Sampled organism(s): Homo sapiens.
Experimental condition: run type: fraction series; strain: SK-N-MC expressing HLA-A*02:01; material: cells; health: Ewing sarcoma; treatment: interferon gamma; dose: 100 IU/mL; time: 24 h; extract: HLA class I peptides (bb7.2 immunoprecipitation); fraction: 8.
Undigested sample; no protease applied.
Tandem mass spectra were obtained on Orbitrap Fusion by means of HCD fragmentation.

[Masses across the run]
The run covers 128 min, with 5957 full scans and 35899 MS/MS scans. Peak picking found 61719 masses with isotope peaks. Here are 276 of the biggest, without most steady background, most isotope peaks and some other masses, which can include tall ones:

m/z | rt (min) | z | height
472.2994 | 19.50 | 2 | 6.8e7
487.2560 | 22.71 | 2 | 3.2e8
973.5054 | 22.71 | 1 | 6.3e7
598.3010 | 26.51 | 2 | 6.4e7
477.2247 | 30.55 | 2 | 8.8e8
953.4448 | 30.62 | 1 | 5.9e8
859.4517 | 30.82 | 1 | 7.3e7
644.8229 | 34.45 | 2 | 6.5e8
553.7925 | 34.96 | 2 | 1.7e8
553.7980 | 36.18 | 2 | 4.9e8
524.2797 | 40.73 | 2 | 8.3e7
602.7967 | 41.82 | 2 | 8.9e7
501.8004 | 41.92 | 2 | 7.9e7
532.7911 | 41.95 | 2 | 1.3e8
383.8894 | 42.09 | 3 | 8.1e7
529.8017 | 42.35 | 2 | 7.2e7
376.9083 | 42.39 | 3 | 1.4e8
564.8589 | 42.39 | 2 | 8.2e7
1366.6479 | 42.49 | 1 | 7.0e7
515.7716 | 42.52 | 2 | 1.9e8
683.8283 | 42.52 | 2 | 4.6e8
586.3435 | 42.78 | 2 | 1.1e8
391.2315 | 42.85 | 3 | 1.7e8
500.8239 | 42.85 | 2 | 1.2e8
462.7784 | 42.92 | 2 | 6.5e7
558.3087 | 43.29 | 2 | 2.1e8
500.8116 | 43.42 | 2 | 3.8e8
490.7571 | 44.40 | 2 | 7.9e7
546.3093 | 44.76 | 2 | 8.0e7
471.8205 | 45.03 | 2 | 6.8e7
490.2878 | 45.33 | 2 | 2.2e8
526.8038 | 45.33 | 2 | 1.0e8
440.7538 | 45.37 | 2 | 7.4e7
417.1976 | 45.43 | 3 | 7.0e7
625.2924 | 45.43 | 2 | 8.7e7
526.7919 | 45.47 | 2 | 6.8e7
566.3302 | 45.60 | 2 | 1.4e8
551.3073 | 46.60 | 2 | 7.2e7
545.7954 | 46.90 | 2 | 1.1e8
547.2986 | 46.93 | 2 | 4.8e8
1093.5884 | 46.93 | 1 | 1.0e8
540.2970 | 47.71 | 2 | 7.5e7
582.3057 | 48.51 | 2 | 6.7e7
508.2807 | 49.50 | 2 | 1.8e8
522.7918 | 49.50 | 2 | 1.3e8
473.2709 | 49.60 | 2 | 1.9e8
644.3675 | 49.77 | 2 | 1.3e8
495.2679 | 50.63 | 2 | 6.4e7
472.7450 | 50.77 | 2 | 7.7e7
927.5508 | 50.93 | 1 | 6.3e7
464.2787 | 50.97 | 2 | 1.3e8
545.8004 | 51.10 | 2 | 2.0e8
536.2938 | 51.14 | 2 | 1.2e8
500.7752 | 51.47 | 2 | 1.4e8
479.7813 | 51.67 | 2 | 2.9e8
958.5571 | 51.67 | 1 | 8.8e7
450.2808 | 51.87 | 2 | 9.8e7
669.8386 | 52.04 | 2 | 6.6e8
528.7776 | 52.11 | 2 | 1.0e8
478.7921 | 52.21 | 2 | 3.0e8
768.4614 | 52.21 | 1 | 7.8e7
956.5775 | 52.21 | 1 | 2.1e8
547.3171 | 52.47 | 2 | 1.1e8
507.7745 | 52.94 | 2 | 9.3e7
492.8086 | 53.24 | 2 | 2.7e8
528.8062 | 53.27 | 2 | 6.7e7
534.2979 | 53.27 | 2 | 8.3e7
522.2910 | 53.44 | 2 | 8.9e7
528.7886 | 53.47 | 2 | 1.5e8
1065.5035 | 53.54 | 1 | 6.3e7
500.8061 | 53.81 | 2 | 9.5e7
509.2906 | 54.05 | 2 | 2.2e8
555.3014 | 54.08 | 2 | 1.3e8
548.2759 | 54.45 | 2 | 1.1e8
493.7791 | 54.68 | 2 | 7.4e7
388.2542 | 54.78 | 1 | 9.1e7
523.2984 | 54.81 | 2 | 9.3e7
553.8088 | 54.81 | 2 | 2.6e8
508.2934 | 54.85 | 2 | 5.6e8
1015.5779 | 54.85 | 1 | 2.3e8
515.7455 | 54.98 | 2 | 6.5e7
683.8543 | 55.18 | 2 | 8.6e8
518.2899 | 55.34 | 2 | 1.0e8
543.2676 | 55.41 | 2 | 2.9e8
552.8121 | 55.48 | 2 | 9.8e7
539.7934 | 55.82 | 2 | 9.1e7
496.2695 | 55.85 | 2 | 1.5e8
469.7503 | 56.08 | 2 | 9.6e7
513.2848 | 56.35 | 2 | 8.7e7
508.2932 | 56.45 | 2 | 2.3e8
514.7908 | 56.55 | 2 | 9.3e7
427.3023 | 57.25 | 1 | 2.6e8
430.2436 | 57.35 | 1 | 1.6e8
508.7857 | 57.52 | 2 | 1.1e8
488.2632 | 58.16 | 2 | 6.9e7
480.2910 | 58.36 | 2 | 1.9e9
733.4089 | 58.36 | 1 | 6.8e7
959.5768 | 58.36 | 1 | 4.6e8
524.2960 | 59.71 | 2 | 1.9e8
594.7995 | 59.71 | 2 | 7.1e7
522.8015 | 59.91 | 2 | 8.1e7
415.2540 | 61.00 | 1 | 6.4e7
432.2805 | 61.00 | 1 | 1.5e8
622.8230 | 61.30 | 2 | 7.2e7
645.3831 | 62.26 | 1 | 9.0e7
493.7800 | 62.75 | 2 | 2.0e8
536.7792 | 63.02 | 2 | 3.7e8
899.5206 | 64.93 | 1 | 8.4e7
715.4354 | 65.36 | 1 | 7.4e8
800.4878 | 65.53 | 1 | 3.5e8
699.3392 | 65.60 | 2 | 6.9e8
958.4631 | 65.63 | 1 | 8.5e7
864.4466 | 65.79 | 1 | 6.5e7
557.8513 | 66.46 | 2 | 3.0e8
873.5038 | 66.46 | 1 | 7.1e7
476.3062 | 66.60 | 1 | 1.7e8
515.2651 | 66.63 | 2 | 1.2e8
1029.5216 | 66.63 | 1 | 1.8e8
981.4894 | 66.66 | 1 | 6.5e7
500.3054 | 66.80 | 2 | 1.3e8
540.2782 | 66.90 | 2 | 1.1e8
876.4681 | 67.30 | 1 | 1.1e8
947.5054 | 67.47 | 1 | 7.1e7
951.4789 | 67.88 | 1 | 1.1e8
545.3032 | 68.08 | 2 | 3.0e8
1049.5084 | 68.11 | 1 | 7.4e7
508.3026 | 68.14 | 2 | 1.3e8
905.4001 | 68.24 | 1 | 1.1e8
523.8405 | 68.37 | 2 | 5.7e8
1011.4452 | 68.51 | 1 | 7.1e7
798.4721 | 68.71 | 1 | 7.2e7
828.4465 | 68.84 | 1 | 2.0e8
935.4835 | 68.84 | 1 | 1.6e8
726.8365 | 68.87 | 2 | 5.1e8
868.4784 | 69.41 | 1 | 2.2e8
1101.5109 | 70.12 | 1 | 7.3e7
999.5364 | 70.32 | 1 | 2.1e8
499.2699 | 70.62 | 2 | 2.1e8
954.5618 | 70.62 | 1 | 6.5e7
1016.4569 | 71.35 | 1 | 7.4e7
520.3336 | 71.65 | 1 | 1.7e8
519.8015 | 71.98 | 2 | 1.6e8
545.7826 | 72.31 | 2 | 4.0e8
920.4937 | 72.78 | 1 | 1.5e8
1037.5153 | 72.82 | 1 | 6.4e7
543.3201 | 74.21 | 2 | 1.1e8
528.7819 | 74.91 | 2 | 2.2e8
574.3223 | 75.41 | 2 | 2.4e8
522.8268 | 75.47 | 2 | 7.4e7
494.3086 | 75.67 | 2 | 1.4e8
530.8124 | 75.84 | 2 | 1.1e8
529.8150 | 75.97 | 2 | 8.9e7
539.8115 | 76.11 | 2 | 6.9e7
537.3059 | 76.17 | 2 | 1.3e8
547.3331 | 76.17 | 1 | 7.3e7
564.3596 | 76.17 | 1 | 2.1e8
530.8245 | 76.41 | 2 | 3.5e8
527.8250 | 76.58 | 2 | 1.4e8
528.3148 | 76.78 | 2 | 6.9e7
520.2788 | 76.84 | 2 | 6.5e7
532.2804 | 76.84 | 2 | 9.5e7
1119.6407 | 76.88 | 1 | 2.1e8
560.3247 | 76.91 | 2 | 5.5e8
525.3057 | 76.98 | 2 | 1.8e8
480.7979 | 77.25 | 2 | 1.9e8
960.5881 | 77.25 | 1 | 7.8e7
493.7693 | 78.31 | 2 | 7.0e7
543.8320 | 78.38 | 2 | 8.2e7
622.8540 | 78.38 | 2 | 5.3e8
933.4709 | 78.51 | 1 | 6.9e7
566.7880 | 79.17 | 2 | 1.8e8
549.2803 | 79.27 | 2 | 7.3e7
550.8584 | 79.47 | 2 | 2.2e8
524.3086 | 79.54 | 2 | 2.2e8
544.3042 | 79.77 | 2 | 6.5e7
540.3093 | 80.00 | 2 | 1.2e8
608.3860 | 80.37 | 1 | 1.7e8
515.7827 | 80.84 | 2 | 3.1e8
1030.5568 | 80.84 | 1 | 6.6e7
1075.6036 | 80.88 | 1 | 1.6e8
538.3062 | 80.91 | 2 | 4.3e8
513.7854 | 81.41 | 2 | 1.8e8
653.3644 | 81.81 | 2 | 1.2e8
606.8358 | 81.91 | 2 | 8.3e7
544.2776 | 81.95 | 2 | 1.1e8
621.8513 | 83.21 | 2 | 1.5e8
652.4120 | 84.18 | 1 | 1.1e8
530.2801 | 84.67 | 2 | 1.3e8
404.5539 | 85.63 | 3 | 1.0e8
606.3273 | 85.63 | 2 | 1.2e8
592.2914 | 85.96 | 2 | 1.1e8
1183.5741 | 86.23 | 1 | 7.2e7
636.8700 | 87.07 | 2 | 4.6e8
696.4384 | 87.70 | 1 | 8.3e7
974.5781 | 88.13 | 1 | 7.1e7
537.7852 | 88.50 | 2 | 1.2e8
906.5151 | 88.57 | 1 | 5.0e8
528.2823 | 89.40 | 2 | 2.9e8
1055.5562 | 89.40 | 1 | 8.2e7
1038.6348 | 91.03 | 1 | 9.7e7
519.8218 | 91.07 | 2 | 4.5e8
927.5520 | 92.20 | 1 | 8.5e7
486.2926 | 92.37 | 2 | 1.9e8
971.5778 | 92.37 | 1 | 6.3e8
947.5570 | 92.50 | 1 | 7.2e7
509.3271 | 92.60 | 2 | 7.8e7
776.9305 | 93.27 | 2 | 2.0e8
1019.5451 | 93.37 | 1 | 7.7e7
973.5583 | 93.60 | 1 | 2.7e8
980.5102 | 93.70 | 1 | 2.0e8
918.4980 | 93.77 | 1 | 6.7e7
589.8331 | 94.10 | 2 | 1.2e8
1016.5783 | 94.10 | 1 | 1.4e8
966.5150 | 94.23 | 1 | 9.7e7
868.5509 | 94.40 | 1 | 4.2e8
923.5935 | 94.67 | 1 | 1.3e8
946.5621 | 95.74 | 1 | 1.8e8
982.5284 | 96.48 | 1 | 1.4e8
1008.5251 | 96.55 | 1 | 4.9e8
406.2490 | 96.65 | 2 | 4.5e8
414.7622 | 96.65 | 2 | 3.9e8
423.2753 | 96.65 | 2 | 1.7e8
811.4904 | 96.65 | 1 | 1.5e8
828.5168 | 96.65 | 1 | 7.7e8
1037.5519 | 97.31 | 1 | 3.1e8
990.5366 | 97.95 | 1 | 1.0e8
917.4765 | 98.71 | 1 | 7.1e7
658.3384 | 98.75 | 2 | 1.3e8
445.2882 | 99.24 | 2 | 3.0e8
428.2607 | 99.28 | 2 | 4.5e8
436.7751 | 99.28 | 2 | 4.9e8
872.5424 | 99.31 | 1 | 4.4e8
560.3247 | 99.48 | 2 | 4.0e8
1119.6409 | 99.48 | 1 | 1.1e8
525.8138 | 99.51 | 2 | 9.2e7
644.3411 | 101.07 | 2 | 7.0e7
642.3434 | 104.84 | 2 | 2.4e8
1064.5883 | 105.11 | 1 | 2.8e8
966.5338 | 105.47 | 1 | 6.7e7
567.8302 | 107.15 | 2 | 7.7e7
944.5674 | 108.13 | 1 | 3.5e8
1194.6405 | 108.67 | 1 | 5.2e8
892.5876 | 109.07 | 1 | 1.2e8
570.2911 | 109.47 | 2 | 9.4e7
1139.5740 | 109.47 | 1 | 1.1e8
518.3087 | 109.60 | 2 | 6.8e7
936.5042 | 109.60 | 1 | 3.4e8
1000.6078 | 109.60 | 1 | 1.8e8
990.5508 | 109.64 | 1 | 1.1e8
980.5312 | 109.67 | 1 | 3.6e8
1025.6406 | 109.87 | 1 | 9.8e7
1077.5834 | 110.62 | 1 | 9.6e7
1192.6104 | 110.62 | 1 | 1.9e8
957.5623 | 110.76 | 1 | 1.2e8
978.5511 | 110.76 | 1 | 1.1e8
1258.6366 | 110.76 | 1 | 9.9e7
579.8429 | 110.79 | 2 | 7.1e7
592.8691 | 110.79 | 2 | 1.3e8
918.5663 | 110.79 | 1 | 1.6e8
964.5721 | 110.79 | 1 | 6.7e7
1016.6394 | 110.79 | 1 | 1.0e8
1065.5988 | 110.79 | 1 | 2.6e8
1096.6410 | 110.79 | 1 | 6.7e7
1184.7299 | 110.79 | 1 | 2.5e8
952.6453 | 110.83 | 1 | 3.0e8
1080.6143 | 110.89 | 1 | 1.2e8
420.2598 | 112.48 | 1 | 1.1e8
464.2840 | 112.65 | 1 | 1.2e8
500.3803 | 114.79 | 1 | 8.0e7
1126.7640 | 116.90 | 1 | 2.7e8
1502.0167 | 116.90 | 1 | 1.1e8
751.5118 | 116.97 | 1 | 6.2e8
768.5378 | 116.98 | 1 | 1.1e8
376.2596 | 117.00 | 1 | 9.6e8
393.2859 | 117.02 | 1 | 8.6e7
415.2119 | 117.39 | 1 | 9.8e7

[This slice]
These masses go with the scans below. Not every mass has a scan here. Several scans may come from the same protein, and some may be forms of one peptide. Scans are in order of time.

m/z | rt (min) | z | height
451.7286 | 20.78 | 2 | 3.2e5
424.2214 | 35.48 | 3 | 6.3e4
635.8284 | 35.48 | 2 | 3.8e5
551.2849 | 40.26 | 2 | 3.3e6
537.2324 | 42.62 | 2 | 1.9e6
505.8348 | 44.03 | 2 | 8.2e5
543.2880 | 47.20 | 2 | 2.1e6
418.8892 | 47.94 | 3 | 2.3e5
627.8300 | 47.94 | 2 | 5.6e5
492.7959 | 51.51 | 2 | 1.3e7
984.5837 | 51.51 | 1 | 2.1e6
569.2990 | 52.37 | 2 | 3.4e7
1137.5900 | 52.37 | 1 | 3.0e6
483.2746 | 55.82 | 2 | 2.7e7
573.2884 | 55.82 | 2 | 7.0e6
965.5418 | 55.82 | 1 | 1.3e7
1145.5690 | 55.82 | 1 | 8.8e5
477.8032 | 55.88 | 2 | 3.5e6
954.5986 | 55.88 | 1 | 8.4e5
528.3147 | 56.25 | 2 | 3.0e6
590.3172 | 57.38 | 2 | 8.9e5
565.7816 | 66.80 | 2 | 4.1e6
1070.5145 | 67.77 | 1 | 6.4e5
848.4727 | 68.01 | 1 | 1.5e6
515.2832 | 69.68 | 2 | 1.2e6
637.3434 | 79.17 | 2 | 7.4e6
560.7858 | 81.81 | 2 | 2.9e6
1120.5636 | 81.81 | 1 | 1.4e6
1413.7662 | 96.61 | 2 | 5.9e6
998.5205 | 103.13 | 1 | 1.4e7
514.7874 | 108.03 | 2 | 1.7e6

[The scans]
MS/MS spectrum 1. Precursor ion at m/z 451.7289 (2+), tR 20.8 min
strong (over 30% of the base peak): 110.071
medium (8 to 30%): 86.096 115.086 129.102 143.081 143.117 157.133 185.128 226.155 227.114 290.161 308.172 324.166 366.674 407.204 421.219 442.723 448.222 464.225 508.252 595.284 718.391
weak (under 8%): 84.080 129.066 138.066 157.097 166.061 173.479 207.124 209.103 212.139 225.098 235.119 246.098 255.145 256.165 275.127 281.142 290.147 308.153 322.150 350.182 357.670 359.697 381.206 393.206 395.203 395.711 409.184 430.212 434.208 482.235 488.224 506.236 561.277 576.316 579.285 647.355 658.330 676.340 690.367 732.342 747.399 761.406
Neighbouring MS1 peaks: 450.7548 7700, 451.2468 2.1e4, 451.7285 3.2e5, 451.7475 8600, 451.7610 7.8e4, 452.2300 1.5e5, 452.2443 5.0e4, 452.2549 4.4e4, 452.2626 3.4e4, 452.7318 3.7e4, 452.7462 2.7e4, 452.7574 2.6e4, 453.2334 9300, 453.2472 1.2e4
What each peak is:
227.11	y2+
324.17	y3+
421.22	y4+
508.25	y5+
595.28	y6+
732.34	y7+
366.67	y7++
308.17	b3+
395.20	b4+
482.24	b5+
579.29	b6+
290.15	b6++
676.34	b7+
407.20	b8++
209.10	y2-H2O+
357.67	y7-H2O++
290.16	b3-H2O+
464.23	b5-H2O+
561.28	b6-H2O+
281.14	b6-H2O++
658.33	b7-H2O+
143.12	a2+
442.72	precursor-H2O++
207.12	internal PH-CO
225.10	internal HS
235.12	internal PH
409.18	internal HSSP
86.10	imm L/I
110.07	imm H
Match: GLHSSPPHA
Confidence: very strong
Protein: Ubinuclein-1 (UBN1, Q9NPG3)

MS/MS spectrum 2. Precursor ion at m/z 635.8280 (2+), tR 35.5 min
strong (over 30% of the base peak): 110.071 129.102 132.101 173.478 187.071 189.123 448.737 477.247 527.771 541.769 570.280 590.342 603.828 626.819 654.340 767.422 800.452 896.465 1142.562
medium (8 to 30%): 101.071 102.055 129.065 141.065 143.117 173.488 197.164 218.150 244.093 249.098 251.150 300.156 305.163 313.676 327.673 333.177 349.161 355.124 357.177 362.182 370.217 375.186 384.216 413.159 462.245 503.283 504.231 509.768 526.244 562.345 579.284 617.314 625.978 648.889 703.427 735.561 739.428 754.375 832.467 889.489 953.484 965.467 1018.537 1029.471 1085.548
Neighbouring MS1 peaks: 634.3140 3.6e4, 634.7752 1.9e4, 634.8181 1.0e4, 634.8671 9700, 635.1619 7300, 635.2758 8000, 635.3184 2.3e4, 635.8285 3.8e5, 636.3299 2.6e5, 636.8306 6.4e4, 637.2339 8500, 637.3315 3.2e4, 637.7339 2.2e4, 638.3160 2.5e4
What each peak is:
132.10	y1+
189.12	y2+
375.19	y4+
504.23	y5+
617.31	y6+
754.38	y7+
1029.47	y9+
1142.56	y10+
654.34	b5+
327.67	b5++
767.42	b6+
384.22	b6++
896.47	b7+
448.74	b7++
953.48	b8+
477.25	b8++
541.77	b9++
570.28	b10++
300.16	y3-H2O+
357.18	y4-H2O+
965.47	y9-CH4SO+
590.34	b5-CH4SO+
703.43	b6-CH4SO+
832.47	b7-CH4SO+
889.49	b8-CH4SO+
1018.54	b9-CH4SO+
739.43	a6+
603.83	precursor-CH4SO++
626.82	precursor-H2O++
187.07	internal EG
244.09	internal GEG
251.15	internal HL
413.16	internal M(ox)QH
526.24	internal IM(ox)QH
101.07	imm Q
102.06	imm E
110.07	imm H
Match: KIM(ox)QHLEGEGL
Confidence: very strong
Protein: Mitochondrial ribosome-associated GTPase 1 (MTG1, Q9BT17)

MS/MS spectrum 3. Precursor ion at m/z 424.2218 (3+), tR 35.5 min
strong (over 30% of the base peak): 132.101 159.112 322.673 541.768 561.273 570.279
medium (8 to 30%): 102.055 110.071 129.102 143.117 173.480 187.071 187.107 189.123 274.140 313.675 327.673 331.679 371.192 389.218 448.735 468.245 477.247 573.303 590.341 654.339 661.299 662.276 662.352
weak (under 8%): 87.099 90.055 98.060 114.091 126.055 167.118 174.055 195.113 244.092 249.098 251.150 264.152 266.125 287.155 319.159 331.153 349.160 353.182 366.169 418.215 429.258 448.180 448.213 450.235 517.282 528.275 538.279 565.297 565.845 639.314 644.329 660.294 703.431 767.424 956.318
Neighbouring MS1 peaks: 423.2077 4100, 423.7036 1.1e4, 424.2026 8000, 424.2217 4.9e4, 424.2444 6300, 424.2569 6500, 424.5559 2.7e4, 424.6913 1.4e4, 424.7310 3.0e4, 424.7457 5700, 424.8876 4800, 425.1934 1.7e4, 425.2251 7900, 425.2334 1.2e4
The same neutral mass as scan 2, at another charge and at about the same time. Recurring here: scan 2's b5++, b6+, b7++, b8++, b9++, b10++, y1+ and y2+.
What each peak is:
132.10	y1+
189.12	y2+
389.22	b3+
195.11	b3++
517.28	b4+
654.34	b5+
327.67	b5++
767.42	b6+
448.74	b7++
477.25	b8++
541.77	b9++
570.28	b10++
114.09	y1-H2O+
590.34	b5-CH4SO+
319.16	b5-NH3++
468.25	b8-H2O++
561.27	b10-H2O++
418.22	precursor-H2O+++
187.07	internal EG
244.09	internal GEG
251.15	internal HL
266.13	internal QH
102.06	imm E
110.07	imm H
Match: KIM(ox)QHLEGEGL
Confidence: very strong
Protein: Mitochondrial ribosome-associated GTPase 1 (MTG1, Q9BT17)

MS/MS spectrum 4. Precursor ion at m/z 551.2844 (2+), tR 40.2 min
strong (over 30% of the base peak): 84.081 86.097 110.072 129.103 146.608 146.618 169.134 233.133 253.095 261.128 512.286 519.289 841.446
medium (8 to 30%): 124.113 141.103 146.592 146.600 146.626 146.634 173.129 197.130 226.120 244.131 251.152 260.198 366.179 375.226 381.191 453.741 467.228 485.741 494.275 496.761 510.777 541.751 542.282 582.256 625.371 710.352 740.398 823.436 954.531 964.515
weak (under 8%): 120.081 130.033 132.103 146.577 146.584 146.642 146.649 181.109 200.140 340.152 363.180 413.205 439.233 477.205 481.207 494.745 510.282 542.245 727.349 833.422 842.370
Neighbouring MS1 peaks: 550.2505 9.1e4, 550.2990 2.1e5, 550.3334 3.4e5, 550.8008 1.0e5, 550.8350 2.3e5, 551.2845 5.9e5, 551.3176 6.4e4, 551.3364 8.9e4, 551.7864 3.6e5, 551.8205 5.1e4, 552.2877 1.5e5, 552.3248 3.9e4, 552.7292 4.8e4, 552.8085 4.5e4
What each peak is:
132.10	y1+
260.20	y2+
375.23	y3+
512.29	y4+
625.37	y5+
740.40	y6+
841.45	y7+
954.53	y8+
261.13	b2+
477.21	b4+
727.35	b6+
842.37	b7+
485.74	b8++
494.28	y4-H2O+
823.44	y7-H2O+
197.13	b2-CH4SO+
413.21	b4-CH4SO+
233.13	a2+
519.29	precursor-CH4SO++
542.28	precursor-H2O++
244.13	internal DK
251.15	internal IH
253.10	internal HD
366.18	internal DIH
381.19	internal HDK
467.23	internal TDIH
481.21	internal DIHD
84.08	imm K-NH3
86.10	imm L/I
110.07	imm H
Match: M(ox)LTDIHDKL
Confidence: very strong
Protein: Muskelin (MKLN1, Q9UL63)

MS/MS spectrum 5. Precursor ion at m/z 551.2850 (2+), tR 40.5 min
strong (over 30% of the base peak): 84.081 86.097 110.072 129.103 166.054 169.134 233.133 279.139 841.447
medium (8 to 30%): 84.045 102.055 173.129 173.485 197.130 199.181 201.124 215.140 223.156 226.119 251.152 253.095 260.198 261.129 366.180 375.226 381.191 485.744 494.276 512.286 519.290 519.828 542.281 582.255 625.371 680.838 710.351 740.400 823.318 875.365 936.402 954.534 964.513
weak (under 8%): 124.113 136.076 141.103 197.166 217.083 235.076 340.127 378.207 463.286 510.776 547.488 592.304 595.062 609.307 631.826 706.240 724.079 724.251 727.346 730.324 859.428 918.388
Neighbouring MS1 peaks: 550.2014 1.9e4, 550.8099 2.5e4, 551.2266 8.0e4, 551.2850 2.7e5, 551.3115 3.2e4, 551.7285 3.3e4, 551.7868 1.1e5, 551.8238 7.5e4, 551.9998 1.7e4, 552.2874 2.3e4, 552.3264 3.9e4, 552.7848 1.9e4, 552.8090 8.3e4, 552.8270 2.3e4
Same precursor as scan 4 and at about the same time. The peaks in common include scan 4's b8++, y2+, y3+, y4+, y5+, y6+, y7+ and y8+.
What each peak is:
260.20	y2+
375.23	y3+
512.29	y4+
625.37	y5+
740.40	y6+
841.45	y7+
954.53	y8+
261.13	b2+
727.35	b6+
485.74	b8++
494.28	y4-H2O+
197.13	b2-CH4SO+
233.13	a2+
519.29	precursor-CH4SO++
542.28	precursor-H2O++
366.18	internal DIH
381.19	internal HDK
84.08	imm K-NH3
86.10	imm L/I
110.07	imm H
Match: M(ox)LTDIHDKL
Confidence: very strong
Protein: Muskelin (MKLN1, Q9UL63)

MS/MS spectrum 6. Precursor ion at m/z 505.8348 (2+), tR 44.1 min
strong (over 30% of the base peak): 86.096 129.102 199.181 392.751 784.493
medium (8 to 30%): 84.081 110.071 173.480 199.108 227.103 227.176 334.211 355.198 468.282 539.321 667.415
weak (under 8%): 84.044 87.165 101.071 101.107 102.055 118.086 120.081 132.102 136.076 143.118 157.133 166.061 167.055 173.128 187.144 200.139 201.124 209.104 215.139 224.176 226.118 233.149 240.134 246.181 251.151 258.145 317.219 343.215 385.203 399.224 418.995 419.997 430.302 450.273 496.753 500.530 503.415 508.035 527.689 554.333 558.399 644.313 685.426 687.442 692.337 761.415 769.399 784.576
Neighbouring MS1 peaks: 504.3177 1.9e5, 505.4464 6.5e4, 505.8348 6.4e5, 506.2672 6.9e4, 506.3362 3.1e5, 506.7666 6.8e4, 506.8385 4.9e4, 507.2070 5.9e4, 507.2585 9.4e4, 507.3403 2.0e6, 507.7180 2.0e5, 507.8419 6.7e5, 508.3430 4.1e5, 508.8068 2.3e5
What each peak is:
118.09	y1+
246.18	y2+
317.22	y3+
430.30	y4+
558.40	y5+
687.44	y6+
784.49	y7+
392.75	y7++
227.18	b2+
199.18	a2+
199.11	internal PE-CO
200.14	internal AK
227.10	internal PE
240.13	internal EK-H2O
258.15	internal EK
355.20	internal PEK
468.28	internal IPEK
539.32	internal PEKLA
667.42	internal PEKLAK
84.04	imm E-H2O
84.08	imm K-NH3
86.10	imm L/I
101.11	imm K
102.06	imm E
Match: LIPEKLAKV
Confidence: very strong
Protein: N-alpha-acetyltransferase 15, NatA auxiliary subunit (NAA15, Q9BXJ9)

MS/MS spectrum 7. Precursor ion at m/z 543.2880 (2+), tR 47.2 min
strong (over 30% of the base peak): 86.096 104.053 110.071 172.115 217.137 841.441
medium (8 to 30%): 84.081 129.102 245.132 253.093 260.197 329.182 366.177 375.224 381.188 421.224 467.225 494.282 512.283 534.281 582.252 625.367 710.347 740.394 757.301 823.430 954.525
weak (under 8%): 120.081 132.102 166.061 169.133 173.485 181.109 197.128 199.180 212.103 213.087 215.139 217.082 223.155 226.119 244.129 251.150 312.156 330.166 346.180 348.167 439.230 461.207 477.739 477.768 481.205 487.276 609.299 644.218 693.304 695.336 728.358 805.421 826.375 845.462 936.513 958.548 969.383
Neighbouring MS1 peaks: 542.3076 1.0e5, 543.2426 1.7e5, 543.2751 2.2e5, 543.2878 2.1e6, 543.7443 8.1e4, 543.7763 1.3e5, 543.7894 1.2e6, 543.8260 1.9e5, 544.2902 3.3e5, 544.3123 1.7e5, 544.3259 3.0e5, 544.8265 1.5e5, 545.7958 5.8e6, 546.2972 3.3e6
Compared with scan 4, this peptide measures about 15.99 Da lighter. Recurring here: that scan's y1+, y2+, y3+, y4+, y5+, y6+, y7+ and y8+. Shifted by that mass, divided by the ion's charge: scan 4's b2+ to 245.13, b4+ to 461.21, b7+ to 826.38, b8++ to 477.74.
What each peak is:
132.10	y1+
260.20	y2+
375.22	y3+
512.28	y4+
625.37	y5+
740.39	y6+
841.44	y7+
421.22	y7++
954.53	y8+
477.77	y8++
245.13	b2+
346.18	b3+
461.21	b4+
826.38	b7+
477.74	b8++
823.43	y7-H2O+
936.51	y8-H2O+
217.14	a2+
534.28	precursor-H2O++
197.13	internal LT-H2O
215.14	internal LT
217.08	internal TD
223.16	internal IH-CO
244.13	internal DK
251.15	internal IH
253.09	internal HD
312.16	internal LTD-H2O
330.17	internal LTD
366.18	internal DIH
381.19	internal HDK
467.23	internal TDIH
481.21	internal DIHD
84.08	imm K-NH3
86.10	imm L/I
104.05	imm M
110.07	imm H
Match: MLTDIHDKL
Confidence: very strong
Protein: Muskelin (MKLN1, Q9UL63)

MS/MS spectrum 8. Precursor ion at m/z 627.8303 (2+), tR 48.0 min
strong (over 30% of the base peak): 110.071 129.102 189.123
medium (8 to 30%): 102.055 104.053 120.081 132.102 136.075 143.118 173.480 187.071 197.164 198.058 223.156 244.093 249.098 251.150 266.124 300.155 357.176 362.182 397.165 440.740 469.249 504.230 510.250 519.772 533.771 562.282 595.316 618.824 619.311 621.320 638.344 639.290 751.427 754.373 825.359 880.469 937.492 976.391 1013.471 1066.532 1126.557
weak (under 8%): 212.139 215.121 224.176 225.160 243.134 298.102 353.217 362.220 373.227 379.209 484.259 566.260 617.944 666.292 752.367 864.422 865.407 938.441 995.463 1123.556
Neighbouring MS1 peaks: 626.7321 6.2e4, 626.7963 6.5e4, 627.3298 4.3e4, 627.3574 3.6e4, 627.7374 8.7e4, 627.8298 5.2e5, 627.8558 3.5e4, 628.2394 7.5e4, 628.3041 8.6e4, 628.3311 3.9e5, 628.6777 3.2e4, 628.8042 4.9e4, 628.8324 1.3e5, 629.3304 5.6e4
Relative to scan 2, this peptide measures about 16.00 Da lighter. The peaks in common include that scan's y1+, y2+, y5+ and y7+. Shifted by that mass, divided by the ion's charge: that scan's b5+ to 638.34, b6+ to 751.43, b7+ to 880.47, b7++ to 440.74, b8+ to 937.49.
What each peak is:
132.10	y1+
189.12	y2+
504.23	y5+
754.37	y7+
1013.47	y9+
1126.56	y10+
373.23	b3+
638.34	b5+
751.43	b6+
880.47	b7+
440.74	b7++
937.49	b8+
469.25	b8++
1066.53	b9+
533.77	b9++
1123.56	b10+
562.28	b10++
300.16	y3-H2O+
357.18	y4-H2O+
864.42	y8-H2O+
865.41	y8-NH3+
995.46	y9-H2O+
224.18	b2-H2O+
225.16	b2-NH3+
484.26	b4-NH3+
621.32	b5-NH3+
618.82	precursor-H2O++
619.31	precursor-NH3++
187.07	internal EG
223.16	internal HL-CO
243.13	internal LE
244.09	internal GEG
251.15	internal HL
266.12	internal QH
379.21	internal QHL
397.17	internal MQH
510.25	internal IMQH
102.06	imm E
104.05	imm M
110.07	imm H
Match: KIMQHLEGEGL
Confidence: very strong
Protein: Mitochondrial ribosome-associated GTPase 1 (MTG1, Q9BT17)

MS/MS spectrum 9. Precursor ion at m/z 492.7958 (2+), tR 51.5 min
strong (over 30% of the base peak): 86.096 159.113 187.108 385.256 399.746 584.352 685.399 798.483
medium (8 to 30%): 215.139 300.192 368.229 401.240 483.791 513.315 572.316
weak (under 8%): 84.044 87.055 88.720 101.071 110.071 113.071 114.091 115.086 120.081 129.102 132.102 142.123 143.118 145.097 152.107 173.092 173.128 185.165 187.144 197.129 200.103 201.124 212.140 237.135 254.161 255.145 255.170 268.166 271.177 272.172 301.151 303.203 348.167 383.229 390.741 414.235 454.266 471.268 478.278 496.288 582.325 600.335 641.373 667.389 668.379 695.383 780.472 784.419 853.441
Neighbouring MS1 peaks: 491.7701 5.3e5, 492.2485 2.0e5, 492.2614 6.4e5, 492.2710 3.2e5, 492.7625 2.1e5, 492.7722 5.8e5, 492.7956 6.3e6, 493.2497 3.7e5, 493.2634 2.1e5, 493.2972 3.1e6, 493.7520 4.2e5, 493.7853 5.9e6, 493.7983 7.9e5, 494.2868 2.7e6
What each peak is:
132.10	y1+
385.26	y3+
513.32	y4+
584.35	y5+
685.40	y6+
798.48	y7+
399.75	y7++
187.11	b2+
300.19	b3+
401.24	b4+
600.34	b6+
114.09	y1-H2O+
271.18	y2-NH3+
368.23	y3-NH3+
496.29	y4-NH3+
667.39	y6-H2O+
668.38	y6-NH3+
780.47	y7-H2O+
390.74	y7-H2O++
383.23	b4-H2O+
454.27	b5-H2O+
582.33	b6-H2O+
159.11	a2+
483.79	precursor-H2O++
145.10	internal TA-CO
173.09	internal TA
187.14	internal LT-CO
197.13	internal LT-H2O
200.10	internal AQ
215.14	internal LT
254.16	internal PR
301.15	internal TAQ
414.24	internal LTAQ
84.04	imm Q-NH3
86.10	imm L/I
101.07	imm Q
Match: SVLTAQPRL
Confidence: very strong
Protein: Elongation factor 2 (EEF2, P13639)

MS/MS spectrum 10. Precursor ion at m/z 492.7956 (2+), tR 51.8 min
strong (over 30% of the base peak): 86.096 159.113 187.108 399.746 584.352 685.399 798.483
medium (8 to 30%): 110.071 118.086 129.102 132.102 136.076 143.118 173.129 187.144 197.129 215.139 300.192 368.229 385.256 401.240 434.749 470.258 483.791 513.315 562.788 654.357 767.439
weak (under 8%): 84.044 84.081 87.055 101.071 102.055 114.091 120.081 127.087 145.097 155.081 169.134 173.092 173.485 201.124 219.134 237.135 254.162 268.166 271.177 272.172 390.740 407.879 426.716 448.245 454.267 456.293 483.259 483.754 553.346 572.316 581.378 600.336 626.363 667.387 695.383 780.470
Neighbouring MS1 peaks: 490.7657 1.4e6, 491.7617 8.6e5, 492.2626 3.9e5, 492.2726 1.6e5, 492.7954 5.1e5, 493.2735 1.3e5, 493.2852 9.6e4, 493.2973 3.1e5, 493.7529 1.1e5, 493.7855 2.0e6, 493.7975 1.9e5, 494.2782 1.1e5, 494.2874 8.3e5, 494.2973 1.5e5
Same precursor as scan 9 and at about the same time. Shared peaks include scan 9's b6+, y1+, y3+, y4+, y5+, y6+, y7+ and y7++.
What each peak is:
132.10	y1+
385.26	y3+
513.32	y4+
584.35	y5+
685.40	y6+
798.48	y7+
399.75	y7++
187.11	b2+
300.19	b3+
401.24	b4+
600.34	b6+
114.09	y1-H2O+
271.18	y2-NH3+
368.23	y3-NH3+
667.39	y6-H2O+
780.47	y7-H2O+
390.74	y7-H2O++
454.27	b5-H2O+
159.11	a2+
483.79	precursor-H2O++
145.10	internal TA-CO
155.08	internal TA-H2O
173.09	internal TA
187.14	internal LT-CO
197.13	internal LT-H2O
215.14	internal LT
254.16	internal PR
84.04	imm Q-NH3
86.10	imm L/I
101.07	imm Q
Match: SVLTAQPRL
Confidence: very strong
Protein: Elongation factor 2 (EEF2, P13639)

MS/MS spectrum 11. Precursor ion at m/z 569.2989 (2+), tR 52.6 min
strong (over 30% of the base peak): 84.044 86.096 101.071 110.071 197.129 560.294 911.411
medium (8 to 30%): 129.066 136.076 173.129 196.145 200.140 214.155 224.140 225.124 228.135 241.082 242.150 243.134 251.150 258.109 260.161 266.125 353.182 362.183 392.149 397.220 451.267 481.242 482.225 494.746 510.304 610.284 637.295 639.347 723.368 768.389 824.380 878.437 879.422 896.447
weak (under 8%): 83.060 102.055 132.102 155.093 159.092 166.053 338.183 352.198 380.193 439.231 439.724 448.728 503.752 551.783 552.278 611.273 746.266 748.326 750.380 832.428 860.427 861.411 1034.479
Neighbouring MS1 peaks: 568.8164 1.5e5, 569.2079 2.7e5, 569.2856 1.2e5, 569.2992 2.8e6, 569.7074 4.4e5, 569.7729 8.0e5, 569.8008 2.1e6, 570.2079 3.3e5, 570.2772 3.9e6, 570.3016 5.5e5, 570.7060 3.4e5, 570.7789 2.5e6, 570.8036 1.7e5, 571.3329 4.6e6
What each peak is:
132.10	y1+
260.16	y2+
397.22	y3+
510.30	y4+
639.35	y5+
768.39	y6+
896.45	y7+
448.73	y7++
242.15	b2+
878.44	b7+
439.72	b7++
503.75	b8++
243.13	y2-NH3+
380.19	y3-NH3+
750.38	y6-H2O+
879.42	y7-NH3+
224.14	b2-H2O+
225.12	b2-NH3+
352.20	b3-H2O+
353.18	b3-NH3+
481.24	b4-H2O+
482.23	b4-NH3+
610.28	b5-H2O+
611.27	b5-NH3+
723.37	b6-H2O+
860.43	b7-H2O+
861.41	b7-NH3+
494.75	b8-H2O++
101.07	a1+
214.16	a2+
560.29	precursor-H2O++
251.15	internal LH
258.11	internal QE
266.13	internal HQ
84.04	imm E-H2O
86.10	imm L/I
102.06	imm E
110.07	imm H
Match: QLQEELHQL
Confidence: very strong
Protein: Thyroid receptor-interacting protein 11 (TRIP11, Q15643)

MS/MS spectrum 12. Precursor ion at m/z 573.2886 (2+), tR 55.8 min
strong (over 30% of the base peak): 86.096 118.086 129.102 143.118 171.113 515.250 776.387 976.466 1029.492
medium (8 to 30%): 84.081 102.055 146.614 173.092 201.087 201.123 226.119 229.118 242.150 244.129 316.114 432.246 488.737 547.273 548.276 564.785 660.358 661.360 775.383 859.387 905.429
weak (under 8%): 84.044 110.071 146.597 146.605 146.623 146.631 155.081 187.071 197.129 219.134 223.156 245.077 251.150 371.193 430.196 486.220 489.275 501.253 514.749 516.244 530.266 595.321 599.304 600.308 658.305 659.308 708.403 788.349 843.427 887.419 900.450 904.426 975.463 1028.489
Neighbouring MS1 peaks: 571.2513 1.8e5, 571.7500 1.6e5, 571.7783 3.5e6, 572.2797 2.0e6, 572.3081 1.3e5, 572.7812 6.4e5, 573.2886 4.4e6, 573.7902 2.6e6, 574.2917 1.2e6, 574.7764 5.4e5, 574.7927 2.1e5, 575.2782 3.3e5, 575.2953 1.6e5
What each peak is:
118.09	y1+
432.25	y4+
547.27	y5+
660.36	y6+
775.38	y7+
904.43	y8+
975.46	y9+
171.11	b2+
242.15	b3+
371.19	b4+
486.22	b5+
599.30	b6+
1028.49	b10+
514.75	b10++
229.12	y2-H2O+
143.12	a2+
173.09	internal AE-CO
187.07	internal GE
201.09	internal AE
244.13	internal DK
245.08	internal ED
316.11	internal AED
430.20	internal DKGE
84.04	imm E-H2O
84.08	imm K-NH3
86.10	imm L/I
102.06	imm E
Match: GLAEDIDKGEV
Confidence: very strong
Protein: Elongation factor 2 (EEF2, P13639)

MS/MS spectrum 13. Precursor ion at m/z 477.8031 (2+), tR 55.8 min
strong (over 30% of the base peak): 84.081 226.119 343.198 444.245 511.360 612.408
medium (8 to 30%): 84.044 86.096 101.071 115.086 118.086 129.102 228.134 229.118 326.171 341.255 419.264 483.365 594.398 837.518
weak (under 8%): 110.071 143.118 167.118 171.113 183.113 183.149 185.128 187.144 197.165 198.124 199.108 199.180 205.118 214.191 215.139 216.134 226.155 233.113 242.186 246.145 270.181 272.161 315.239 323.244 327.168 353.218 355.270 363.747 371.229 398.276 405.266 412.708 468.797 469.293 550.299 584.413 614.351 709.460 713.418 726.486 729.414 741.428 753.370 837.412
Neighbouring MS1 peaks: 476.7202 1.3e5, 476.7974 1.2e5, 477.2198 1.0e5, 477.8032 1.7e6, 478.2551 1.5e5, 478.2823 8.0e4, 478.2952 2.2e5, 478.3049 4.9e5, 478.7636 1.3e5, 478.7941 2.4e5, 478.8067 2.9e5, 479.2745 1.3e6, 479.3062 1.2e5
What each peak is:
118.09	y1+
246.15	y2+
343.20	y3+
444.25	y4+
614.35	y6+
713.42	y7+
242.19	b2+
341.26	b3+
398.28	b4+
511.36	b5+
612.41	b6+
709.46	b7+
837.52	b8+
419.26	b8++
228.13	y2-H2O+
229.12	y2-NH3+
326.17	y3-NH3+
323.24	b3-H2O+
594.40	b6-H2O+
214.19	a2+
483.37	a5+
584.41	a6+
468.80	precursor-H2O++
469.29	precursor-NH3++
143.12	internal GI-CO
171.11	internal GI
187.14	internal IT-CO
198.12	internal PQ-CO
199.11	internal TP
215.14	internal IT
226.12	internal PQ
270.18	internal LVG
272.16	internal GIT
327.17	internal TPQ
371.23	internal VGIT
84.04	imm Q-NH3
84.08	imm K-NH3
86.10	imm L/I
101.07	imm Q
Match: KLVGITPQV
Confidence: very strong
Protein: Vacuolar protein sorting-associated protein 8 homolog (VPS8, Q8N3P4)

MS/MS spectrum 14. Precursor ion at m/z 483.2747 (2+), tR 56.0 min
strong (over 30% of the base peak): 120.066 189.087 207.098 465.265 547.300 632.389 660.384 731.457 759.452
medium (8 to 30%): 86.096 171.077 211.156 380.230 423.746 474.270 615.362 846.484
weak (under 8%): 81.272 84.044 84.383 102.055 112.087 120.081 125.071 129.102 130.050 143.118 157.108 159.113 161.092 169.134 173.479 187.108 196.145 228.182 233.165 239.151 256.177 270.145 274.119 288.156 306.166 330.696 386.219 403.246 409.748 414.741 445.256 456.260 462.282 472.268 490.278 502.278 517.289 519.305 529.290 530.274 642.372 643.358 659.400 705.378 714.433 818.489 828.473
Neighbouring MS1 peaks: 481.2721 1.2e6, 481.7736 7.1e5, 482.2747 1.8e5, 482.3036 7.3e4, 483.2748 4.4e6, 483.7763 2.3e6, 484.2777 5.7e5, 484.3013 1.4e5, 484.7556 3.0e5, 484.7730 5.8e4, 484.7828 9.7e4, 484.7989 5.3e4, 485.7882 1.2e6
What each peak is:
120.07	y1+
207.10	y2+
306.17	y3+
256.18	b2+
403.25	b3+
490.28	b4+
547.30	b5+
660.38	b6+
330.70	b6++
759.45	b7+
380.23	b7++
846.48	b8+
423.75	b8++
102.06	y1-H2O+
189.09	y2-H2O+
288.16	y3-H2O+
239.15	b2-NH3+
386.22	b3-NH3+
472.27	b4-H2O+
529.29	b5-H2O+
530.27	b5-NH3+
642.37	b6-H2O+
643.36	b6-NH3+
828.47	b8-H2O+
414.74	b8-H2O++
228.18	a2+
462.28	a4+
519.31	a5+
632.39	a6+
731.46	a7+
818.49	a8+
474.27	precursor-H2O++
159.11	internal VS-CO
187.11	internal VS
86.10	imm L/I
112.09	imm R-NH3
120.08	imm F
Match: RVFSGLVST
Confidence: very strong
Protein: Elongation factor 2 (EEF2, P13639)

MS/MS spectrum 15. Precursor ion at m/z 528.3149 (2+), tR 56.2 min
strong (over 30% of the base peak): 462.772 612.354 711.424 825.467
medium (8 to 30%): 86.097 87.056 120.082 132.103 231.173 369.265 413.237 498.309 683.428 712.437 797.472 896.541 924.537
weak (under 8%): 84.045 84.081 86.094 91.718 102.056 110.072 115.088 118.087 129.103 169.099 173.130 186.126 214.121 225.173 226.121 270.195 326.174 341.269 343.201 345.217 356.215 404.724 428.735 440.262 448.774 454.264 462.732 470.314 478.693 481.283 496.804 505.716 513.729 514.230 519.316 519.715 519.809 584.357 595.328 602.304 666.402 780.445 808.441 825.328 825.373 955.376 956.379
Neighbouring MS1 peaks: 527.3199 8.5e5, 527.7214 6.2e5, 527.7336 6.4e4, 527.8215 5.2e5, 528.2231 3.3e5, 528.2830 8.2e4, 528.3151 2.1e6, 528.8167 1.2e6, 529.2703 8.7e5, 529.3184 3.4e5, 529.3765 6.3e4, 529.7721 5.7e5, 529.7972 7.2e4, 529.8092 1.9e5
What each peak is:
132.10	y1+
231.17	y2+
345.22	y3+
270.20	b2+
369.27	b3+
498.31	b4+
612.35	b5+
711.42	b6+
356.22	b6++
825.47	b7+
413.24	b7++
924.54	b8+
462.77	b8++
481.28	b4-NH3+
595.33	b5-NH3+
808.44	b7-NH3+
404.72	b7-NH3++
341.27	a3+
470.31	a4+
584.36	a5+
683.43	a6+
797.47	a7+
896.54	a8+
519.32	precursor-H2O++
519.81	precursor-NH3++
186.13	internal NV-CO
214.12	internal NV
84.05	imm E-H2O
86.10	imm L/I
87.06	imm N
102.06	imm E
Match: RIVENVNVI
Confidence: very strong
Protein: Elongation factor 2 (EEF2, P13639)

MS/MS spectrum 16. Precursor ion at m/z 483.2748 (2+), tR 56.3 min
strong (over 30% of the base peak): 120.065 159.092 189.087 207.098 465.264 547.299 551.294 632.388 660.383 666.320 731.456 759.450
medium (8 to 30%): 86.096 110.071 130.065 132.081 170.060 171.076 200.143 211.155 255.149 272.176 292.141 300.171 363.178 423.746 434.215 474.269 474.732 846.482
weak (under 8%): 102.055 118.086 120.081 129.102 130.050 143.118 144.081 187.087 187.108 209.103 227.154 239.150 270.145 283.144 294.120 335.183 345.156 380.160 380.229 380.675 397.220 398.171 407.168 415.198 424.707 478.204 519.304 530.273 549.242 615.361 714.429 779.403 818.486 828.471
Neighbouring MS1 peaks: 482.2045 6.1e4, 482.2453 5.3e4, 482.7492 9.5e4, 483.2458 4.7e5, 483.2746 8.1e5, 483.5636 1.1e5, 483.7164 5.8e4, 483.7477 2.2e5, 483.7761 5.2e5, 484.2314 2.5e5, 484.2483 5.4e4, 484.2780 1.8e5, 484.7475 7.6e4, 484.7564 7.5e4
Same precursor as scan 14 and at about the same time. Recurring here: scan 14's b5+, b6+, b7+, b7++, b8+, b8++, y1+ and y2+.
What each peak is:
120.07	y1+
207.10	y2+
547.30	b5+
660.38	b6+
759.45	b7+
380.23	b7++
846.48	b8+
423.75	b8++
102.06	y1-H2O+
189.09	y2-H2O+
239.15	b2-NH3+
530.27	b5-NH3+
828.47	b8-H2O+
519.30	a5+
632.39	a6+
731.46	a7+
818.49	a8+
474.27	precursor-H2O++
86.10	imm L/I
120.08	imm F
Match: RVFSGLVST
Confidence: strong
Protein: Elongation factor 2 (EEF2, P13639)

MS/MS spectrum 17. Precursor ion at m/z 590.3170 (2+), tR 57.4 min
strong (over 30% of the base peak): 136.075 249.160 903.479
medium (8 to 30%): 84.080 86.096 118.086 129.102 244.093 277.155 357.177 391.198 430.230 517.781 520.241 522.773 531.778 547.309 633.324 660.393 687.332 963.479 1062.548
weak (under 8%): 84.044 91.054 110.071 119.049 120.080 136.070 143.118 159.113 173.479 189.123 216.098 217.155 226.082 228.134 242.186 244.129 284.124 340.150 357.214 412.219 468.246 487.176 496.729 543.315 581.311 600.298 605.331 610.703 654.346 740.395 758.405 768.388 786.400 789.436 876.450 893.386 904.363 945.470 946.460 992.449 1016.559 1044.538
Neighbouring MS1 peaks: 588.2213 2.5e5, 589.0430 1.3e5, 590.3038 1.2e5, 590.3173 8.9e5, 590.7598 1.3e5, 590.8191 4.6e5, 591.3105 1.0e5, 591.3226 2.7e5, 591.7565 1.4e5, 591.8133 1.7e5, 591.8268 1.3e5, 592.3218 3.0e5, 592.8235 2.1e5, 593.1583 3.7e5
What each peak is:
118.09	y1+
217.16	y2+
547.31	y5+
660.39	y6+
789.44	y7+
903.48	y8+
1016.56	y9+
277.16	b2+
391.20	b3+
520.24	b4+
633.32	b5+
876.45	b7+
963.48	b8+
1062.55	b9+
531.78	b9++
945.47	b8-H2O+
946.46	b8-NH3+
1044.54	b9-H2O+
522.77	b9-H2O++
249.16	a2+
605.33	a5+
581.31	precursor-H2O++
216.10	internal NE-CO
226.08	internal NE-H2O
228.13	internal LN
242.19	internal IK
244.09	internal NE
244.13	internal KD
357.18	internal LNE
357.21	internal IKD
430.23	internal KDSV
84.04	imm E-H2O
84.08	imm K-NH3
86.10	imm L/I
136.08	imm Y
Match: YLNEIKDSVV
Confidence: very strong
Protein: Elongation factor 2 (EEF2, P13639)

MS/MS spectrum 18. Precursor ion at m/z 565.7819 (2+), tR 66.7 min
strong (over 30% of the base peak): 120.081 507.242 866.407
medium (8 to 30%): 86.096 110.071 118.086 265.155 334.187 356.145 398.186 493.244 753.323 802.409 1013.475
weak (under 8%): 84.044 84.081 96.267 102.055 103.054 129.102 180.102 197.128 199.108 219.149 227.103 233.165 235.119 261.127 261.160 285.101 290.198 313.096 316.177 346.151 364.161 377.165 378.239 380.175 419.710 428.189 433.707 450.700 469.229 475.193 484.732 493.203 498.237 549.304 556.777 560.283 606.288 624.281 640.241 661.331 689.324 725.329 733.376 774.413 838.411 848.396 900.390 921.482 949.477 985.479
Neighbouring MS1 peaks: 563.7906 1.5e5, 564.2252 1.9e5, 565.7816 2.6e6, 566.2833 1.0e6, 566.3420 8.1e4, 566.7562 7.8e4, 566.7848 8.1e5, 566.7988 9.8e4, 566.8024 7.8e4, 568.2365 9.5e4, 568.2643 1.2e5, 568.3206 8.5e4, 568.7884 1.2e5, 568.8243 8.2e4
What each peak is:
118.09	y1+
265.16	y2+
378.24	y3+
733.38	y6+
261.13	b2+
398.19	b3+
624.28	b5+
753.32	b6+
377.17	b6++
866.41	b7+
433.71	b7++
1013.48	b8+
507.24	b8++
197.13	b2-CH4SO+
334.19	b3-CH4SO+
380.18	b3-H2O+
560.28	b5-CH4SO+
689.32	b6-CH4SO+
802.41	b7-CH4SO+
848.40	b7-H2O+
949.48	b8-CH4SO+
498.24	b8-H2O++
725.33	a6+
838.41	a7+
985.48	a8+
556.78	precursor-H2O++
199.11	internal PE-CO
227.10	internal PE
233.17	internal LF-CO
235.12	internal HP
261.16	internal LF
285.10	internal M(ox)H
346.15	internal HPE-H2O
356.15	internal PEE
364.16	internal HPE
469.23	internal PEEL
493.20	internal HPEE
84.04	imm E-H2O
86.10	imm L/I
102.06	imm E
110.07	imm H
120.08	imm F
Match: LM(ox)HPEELFV
Confidence: very strong
Protein: General transcription factor II-I repeat domain-containing protein 1 (GTF2IRD1, Q9UHL9)

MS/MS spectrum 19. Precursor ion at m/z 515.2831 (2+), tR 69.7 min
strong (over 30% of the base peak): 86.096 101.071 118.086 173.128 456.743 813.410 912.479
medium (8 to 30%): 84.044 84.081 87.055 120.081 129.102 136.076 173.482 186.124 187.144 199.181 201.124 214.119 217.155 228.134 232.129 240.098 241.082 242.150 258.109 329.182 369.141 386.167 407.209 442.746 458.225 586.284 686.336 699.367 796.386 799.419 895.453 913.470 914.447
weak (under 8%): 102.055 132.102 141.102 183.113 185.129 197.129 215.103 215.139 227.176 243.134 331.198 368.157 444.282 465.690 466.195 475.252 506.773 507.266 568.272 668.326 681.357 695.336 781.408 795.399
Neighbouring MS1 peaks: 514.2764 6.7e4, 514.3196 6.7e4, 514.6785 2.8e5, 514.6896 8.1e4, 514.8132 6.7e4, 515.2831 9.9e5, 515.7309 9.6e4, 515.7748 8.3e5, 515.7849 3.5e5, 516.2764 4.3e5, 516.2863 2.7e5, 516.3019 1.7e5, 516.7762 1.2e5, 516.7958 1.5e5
What each peak is:
118.09	y1+
217.16	y2+
331.20	y3+
444.28	y4+
201.12	b2+
329.18	b3+
458.23	b4+
586.28	b5+
699.37	b6+
813.41	b7+
912.48	b8+
183.11	b2-H2O+
568.27	b5-H2O+
681.36	b6-H2O+
795.40	b7-H2O+
796.39	b7-NH3+
895.45	b8-NH3+
173.13	a2+
506.77	precursor-NH3++
186.12	internal NV-CO
214.12	internal NV
228.13	internal LN
240.10	internal QE-H2O
242.15	internal LQ
258.11	internal QE
368.16	internal QEQ-H2O
386.17	internal QEQ
84.04	imm E-H2O
86.10	imm L/I
87.06	imm N
101.07	imm Q
102.06	imm E
Match: SLQEQLNVV
Confidence: very strong
Protein: Thyroid receptor-interacting protein 11 (TRIP11, Q15643)

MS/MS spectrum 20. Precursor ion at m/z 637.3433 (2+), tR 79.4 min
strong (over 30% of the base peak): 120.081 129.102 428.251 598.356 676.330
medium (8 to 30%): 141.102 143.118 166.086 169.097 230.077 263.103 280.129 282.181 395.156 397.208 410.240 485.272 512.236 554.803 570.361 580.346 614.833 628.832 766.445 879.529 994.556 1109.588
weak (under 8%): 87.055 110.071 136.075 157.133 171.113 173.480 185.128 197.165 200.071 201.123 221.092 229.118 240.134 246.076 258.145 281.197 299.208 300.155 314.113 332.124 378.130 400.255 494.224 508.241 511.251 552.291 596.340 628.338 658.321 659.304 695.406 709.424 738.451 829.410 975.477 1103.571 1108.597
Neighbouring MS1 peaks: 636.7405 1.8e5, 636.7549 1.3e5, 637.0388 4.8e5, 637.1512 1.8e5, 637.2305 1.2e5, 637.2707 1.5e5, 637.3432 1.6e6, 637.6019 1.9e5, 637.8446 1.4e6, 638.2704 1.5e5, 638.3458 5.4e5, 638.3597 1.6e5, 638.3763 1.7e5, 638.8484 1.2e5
What each peak is:
166.09	y1+
280.13	y2+
395.16	y3+
508.24	y4+
676.33	y6+
975.48	y9+
1103.57	y10+
552.29	y10++
171.11	b2+
299.21	b3+
428.25	b4+
485.27	b5+
598.36	b6+
695.41	b7+
766.45	b8+
879.53	b9+
994.56	b10+
1108.60	b11+
554.80	b11++
263.10	y2-NH3+
378.13	y3-NH3+
658.32	y6-H2O+
659.30	y6-NH3+
829.41	y8-NH3+
281.20	b3-H2O+
282.18	b3-NH3+
410.24	b4-H2O+
580.35	b6-H2O+
143.12	a2+
400.26	a4+
570.36	a6+
738.45	a8+
628.34	precursor-H2O++
628.83	precursor-NH3++
141.10	internal PA-CO
157.13	internal AL-CO
169.10	internal PA
185.13	internal AL
201.12	internal LD-CO
229.12	internal LD
230.08	internal DN
240.13	internal KE-H2O
258.15	internal KE
300.16	internal EGI
397.21	internal EGIP
511.25	internal PALDN
87.06	imm N
120.08	imm F
Match: GLKEGIPALDNF
Confidence: very strong
Protein: Elongation factor 2 (EEF2, P13639)

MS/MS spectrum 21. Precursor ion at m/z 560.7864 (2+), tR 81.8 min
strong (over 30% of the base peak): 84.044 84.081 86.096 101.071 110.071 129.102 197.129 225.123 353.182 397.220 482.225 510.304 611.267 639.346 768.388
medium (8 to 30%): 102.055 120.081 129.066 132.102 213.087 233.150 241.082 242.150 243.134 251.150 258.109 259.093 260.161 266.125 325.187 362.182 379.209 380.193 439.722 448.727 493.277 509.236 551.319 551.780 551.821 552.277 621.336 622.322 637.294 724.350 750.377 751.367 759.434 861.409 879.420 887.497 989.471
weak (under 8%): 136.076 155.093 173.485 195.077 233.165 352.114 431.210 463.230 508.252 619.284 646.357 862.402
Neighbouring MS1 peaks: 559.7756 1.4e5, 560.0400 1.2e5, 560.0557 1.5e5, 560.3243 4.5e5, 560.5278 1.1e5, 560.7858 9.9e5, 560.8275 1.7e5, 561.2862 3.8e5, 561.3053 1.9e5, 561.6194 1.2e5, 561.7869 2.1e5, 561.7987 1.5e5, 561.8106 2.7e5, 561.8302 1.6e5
Relative to scan 11, this peptide measures about 17.03 Da lighter. Shared peaks include scan 11's y1+, y2+, y3+, y4+, y5+, y6+ and y7++. Moved by the same mass, divided by the ion's charge: that scan's b2+ to 225.12, b7+ to 861.41, b7++ to 431.21.
What each peak is:
132.10	y1+
260.16	y2+
397.22	y3+
510.30	y4+
639.35	y5+
768.39	y6+
448.73	y7++
225.12	b2+
353.18	b3+
482.23	b4+
611.27	b5+
724.35	b6+
861.41	b7+
431.21	b7++
989.47	b8+
242.15	y2-H2O+
243.13	y2-NH3+
379.21	y3-H2O+
380.19	y3-NH3+
493.28	y4-NH3+
621.34	y5-H2O+
622.32	y5-NH3+
750.38	y6-H2O+
751.37	y6-NH3+
879.42	y7-NH3+
439.72	y7-H2O++
84.04	a1+
197.13	a2+
325.19	a3+
551.78	precursor-H2O++
552.28	precursor-NH3++
241.08	internal EE-H2O
251.15	internal LH
258.11	internal QE
259.09	internal EE
266.13	internal HQ
508.25	internal ELHQ
509.24	internal EELH
86.10	imm L/I
101.07	imm Q
102.06	imm E
110.07	imm H
Match: (pyro)-QLQEELHQL
Confidence: very strong
Protein: Thyroid receptor-interacting protein 11 (TRIP11, Q15643)

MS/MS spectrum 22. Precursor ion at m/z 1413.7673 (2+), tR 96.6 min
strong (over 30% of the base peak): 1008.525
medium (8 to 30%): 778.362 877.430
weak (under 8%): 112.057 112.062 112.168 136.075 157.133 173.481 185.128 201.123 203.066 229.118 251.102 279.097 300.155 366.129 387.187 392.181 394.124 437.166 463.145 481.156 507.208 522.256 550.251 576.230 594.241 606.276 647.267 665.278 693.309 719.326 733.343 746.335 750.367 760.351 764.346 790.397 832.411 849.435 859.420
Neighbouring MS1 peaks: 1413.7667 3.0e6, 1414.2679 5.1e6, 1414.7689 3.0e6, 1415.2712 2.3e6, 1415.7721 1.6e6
What each peak is: -
Match: no confident match

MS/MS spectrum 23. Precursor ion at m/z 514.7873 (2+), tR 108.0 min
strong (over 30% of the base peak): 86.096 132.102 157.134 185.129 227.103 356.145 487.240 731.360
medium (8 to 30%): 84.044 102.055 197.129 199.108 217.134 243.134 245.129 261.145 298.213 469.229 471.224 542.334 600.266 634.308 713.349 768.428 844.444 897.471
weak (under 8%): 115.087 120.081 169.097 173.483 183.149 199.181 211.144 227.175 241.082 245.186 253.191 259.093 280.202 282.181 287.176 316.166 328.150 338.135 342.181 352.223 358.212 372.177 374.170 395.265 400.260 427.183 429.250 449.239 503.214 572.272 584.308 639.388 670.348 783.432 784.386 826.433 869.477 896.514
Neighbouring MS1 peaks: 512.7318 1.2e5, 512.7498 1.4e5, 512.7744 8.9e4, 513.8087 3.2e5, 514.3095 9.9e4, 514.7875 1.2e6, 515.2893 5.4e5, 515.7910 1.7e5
What each peak is:
132.10	y1+
261.15	y2+
487.24	y4+
634.31	y5+
731.36	y6+
844.44	y7+
185.13	b2+
298.21	b3+
395.27	b4+
542.33	b5+
639.39	b6+
768.43	b7+
897.47	b8+
243.13	y2-H2O+
372.18	y3-H2O+
469.23	y4-H2O+
713.35	y6-H2O+
826.43	y7-H2O+
280.20	b3-H2O+
157.13	a2+
869.48	a8+
183.15	internal LP-CO
199.11	internal PE-CO
199.18	internal LL-CO
211.14	internal LP
217.13	internal PF-CO
227.10	internal PE
227.18	internal LL
241.08	internal EE-H2O
245.13	internal PF
259.09	internal EE
338.14	internal PEE-H2O
342.18	internal PFP
356.15	internal PEE
358.21	internal LPF
374.17	internal FPE
471.22	internal PFPE
503.21	internal FPEE
600.27	internal PFPEE
84.04	imm E-H2O
86.10	imm L/I
102.06	imm E
120.08	imm F
Match: ALLPFPEEL
Confidence: very strong
Protein: Endoplasmic reticulum membrane-associated RNA degradation protein (ERMARD, Q5T6L9)

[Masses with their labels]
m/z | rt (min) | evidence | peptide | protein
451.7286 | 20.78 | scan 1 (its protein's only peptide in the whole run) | GLHSSPPHA | UBN1 (rests on one peptide)
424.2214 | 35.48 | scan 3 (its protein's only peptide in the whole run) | KIM(ox)QHLEGEGL | MTG1 (rests on one peptide)
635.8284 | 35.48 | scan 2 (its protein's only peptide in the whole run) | KIM(ox)QHLEGEGL | MTG1 (rests on one peptide)
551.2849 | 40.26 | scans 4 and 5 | M(ox)LTDIHDKL | MKLN1
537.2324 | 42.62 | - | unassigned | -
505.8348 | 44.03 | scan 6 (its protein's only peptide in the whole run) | LIPEKLAKV | NAA15 (rests on one peptide)
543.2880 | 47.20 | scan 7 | MLTDIHDKL | MKLN1
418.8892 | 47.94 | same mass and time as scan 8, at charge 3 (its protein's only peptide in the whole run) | KIMQHLEGEGL | MTG1 (rests on one peptide)
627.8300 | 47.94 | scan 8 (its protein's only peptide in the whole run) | KIMQHLEGEGL | MTG1 (rests on one peptide)
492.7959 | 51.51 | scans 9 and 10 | SVLTAQPRL | EEF2
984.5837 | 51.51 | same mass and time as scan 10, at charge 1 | SVLTAQPRL | EEF2
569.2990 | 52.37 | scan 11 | QLQEELHQL | TRIP11
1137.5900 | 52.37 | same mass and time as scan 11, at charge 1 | QLQEELHQL | TRIP11
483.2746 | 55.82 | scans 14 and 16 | RVFSGLVST | EEF2
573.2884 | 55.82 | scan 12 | GLAEDIDKGEV | EEF2
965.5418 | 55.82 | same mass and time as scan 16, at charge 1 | RVFSGLVST | EEF2
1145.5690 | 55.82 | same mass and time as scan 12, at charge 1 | GLAEDIDKGEV | EEF2
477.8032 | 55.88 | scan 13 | KLVGITPQV | VPS8
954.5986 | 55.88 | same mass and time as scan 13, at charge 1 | KLVGITPQV | VPS8
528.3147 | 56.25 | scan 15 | RIVENVNVI | EEF2
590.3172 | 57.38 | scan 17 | YLNEIKDSVV | EEF2
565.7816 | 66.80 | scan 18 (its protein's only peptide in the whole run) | LM(ox)HPEELFV | GTF2IRD1 (rests on one peptide)
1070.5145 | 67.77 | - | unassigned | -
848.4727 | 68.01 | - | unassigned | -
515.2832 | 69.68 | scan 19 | SLQEQLNVV | TRIP11
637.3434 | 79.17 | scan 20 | GLKEGIPALDNF | EEF2
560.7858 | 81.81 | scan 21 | (pyro)-QLQEELHQL | TRIP11
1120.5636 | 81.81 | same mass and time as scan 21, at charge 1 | (pyro)-QLQEELHQL | TRIP11
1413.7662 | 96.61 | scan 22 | unassigned | -
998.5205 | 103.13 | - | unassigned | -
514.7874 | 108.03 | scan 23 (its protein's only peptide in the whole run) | ALLPFPEEL | ERMARD (rests on one peptide)

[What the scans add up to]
- Scans 9, 10, 12, 14, 15, 16, 17 and 20: 6 peptides of Elongation factor 2 (EEF2, P13639). These scans cover residues 180-188, 415-423, 612-622, 671-680, 732-740 and 843-854 of its 858 residues.
- Scans 11, 19 and 21: 2 peptides of Thyroid receptor-interacting protein 11 (TRIP11, Q15643). These scans cover residues 1241-1249 and 1640-1648 of its 1979 residues.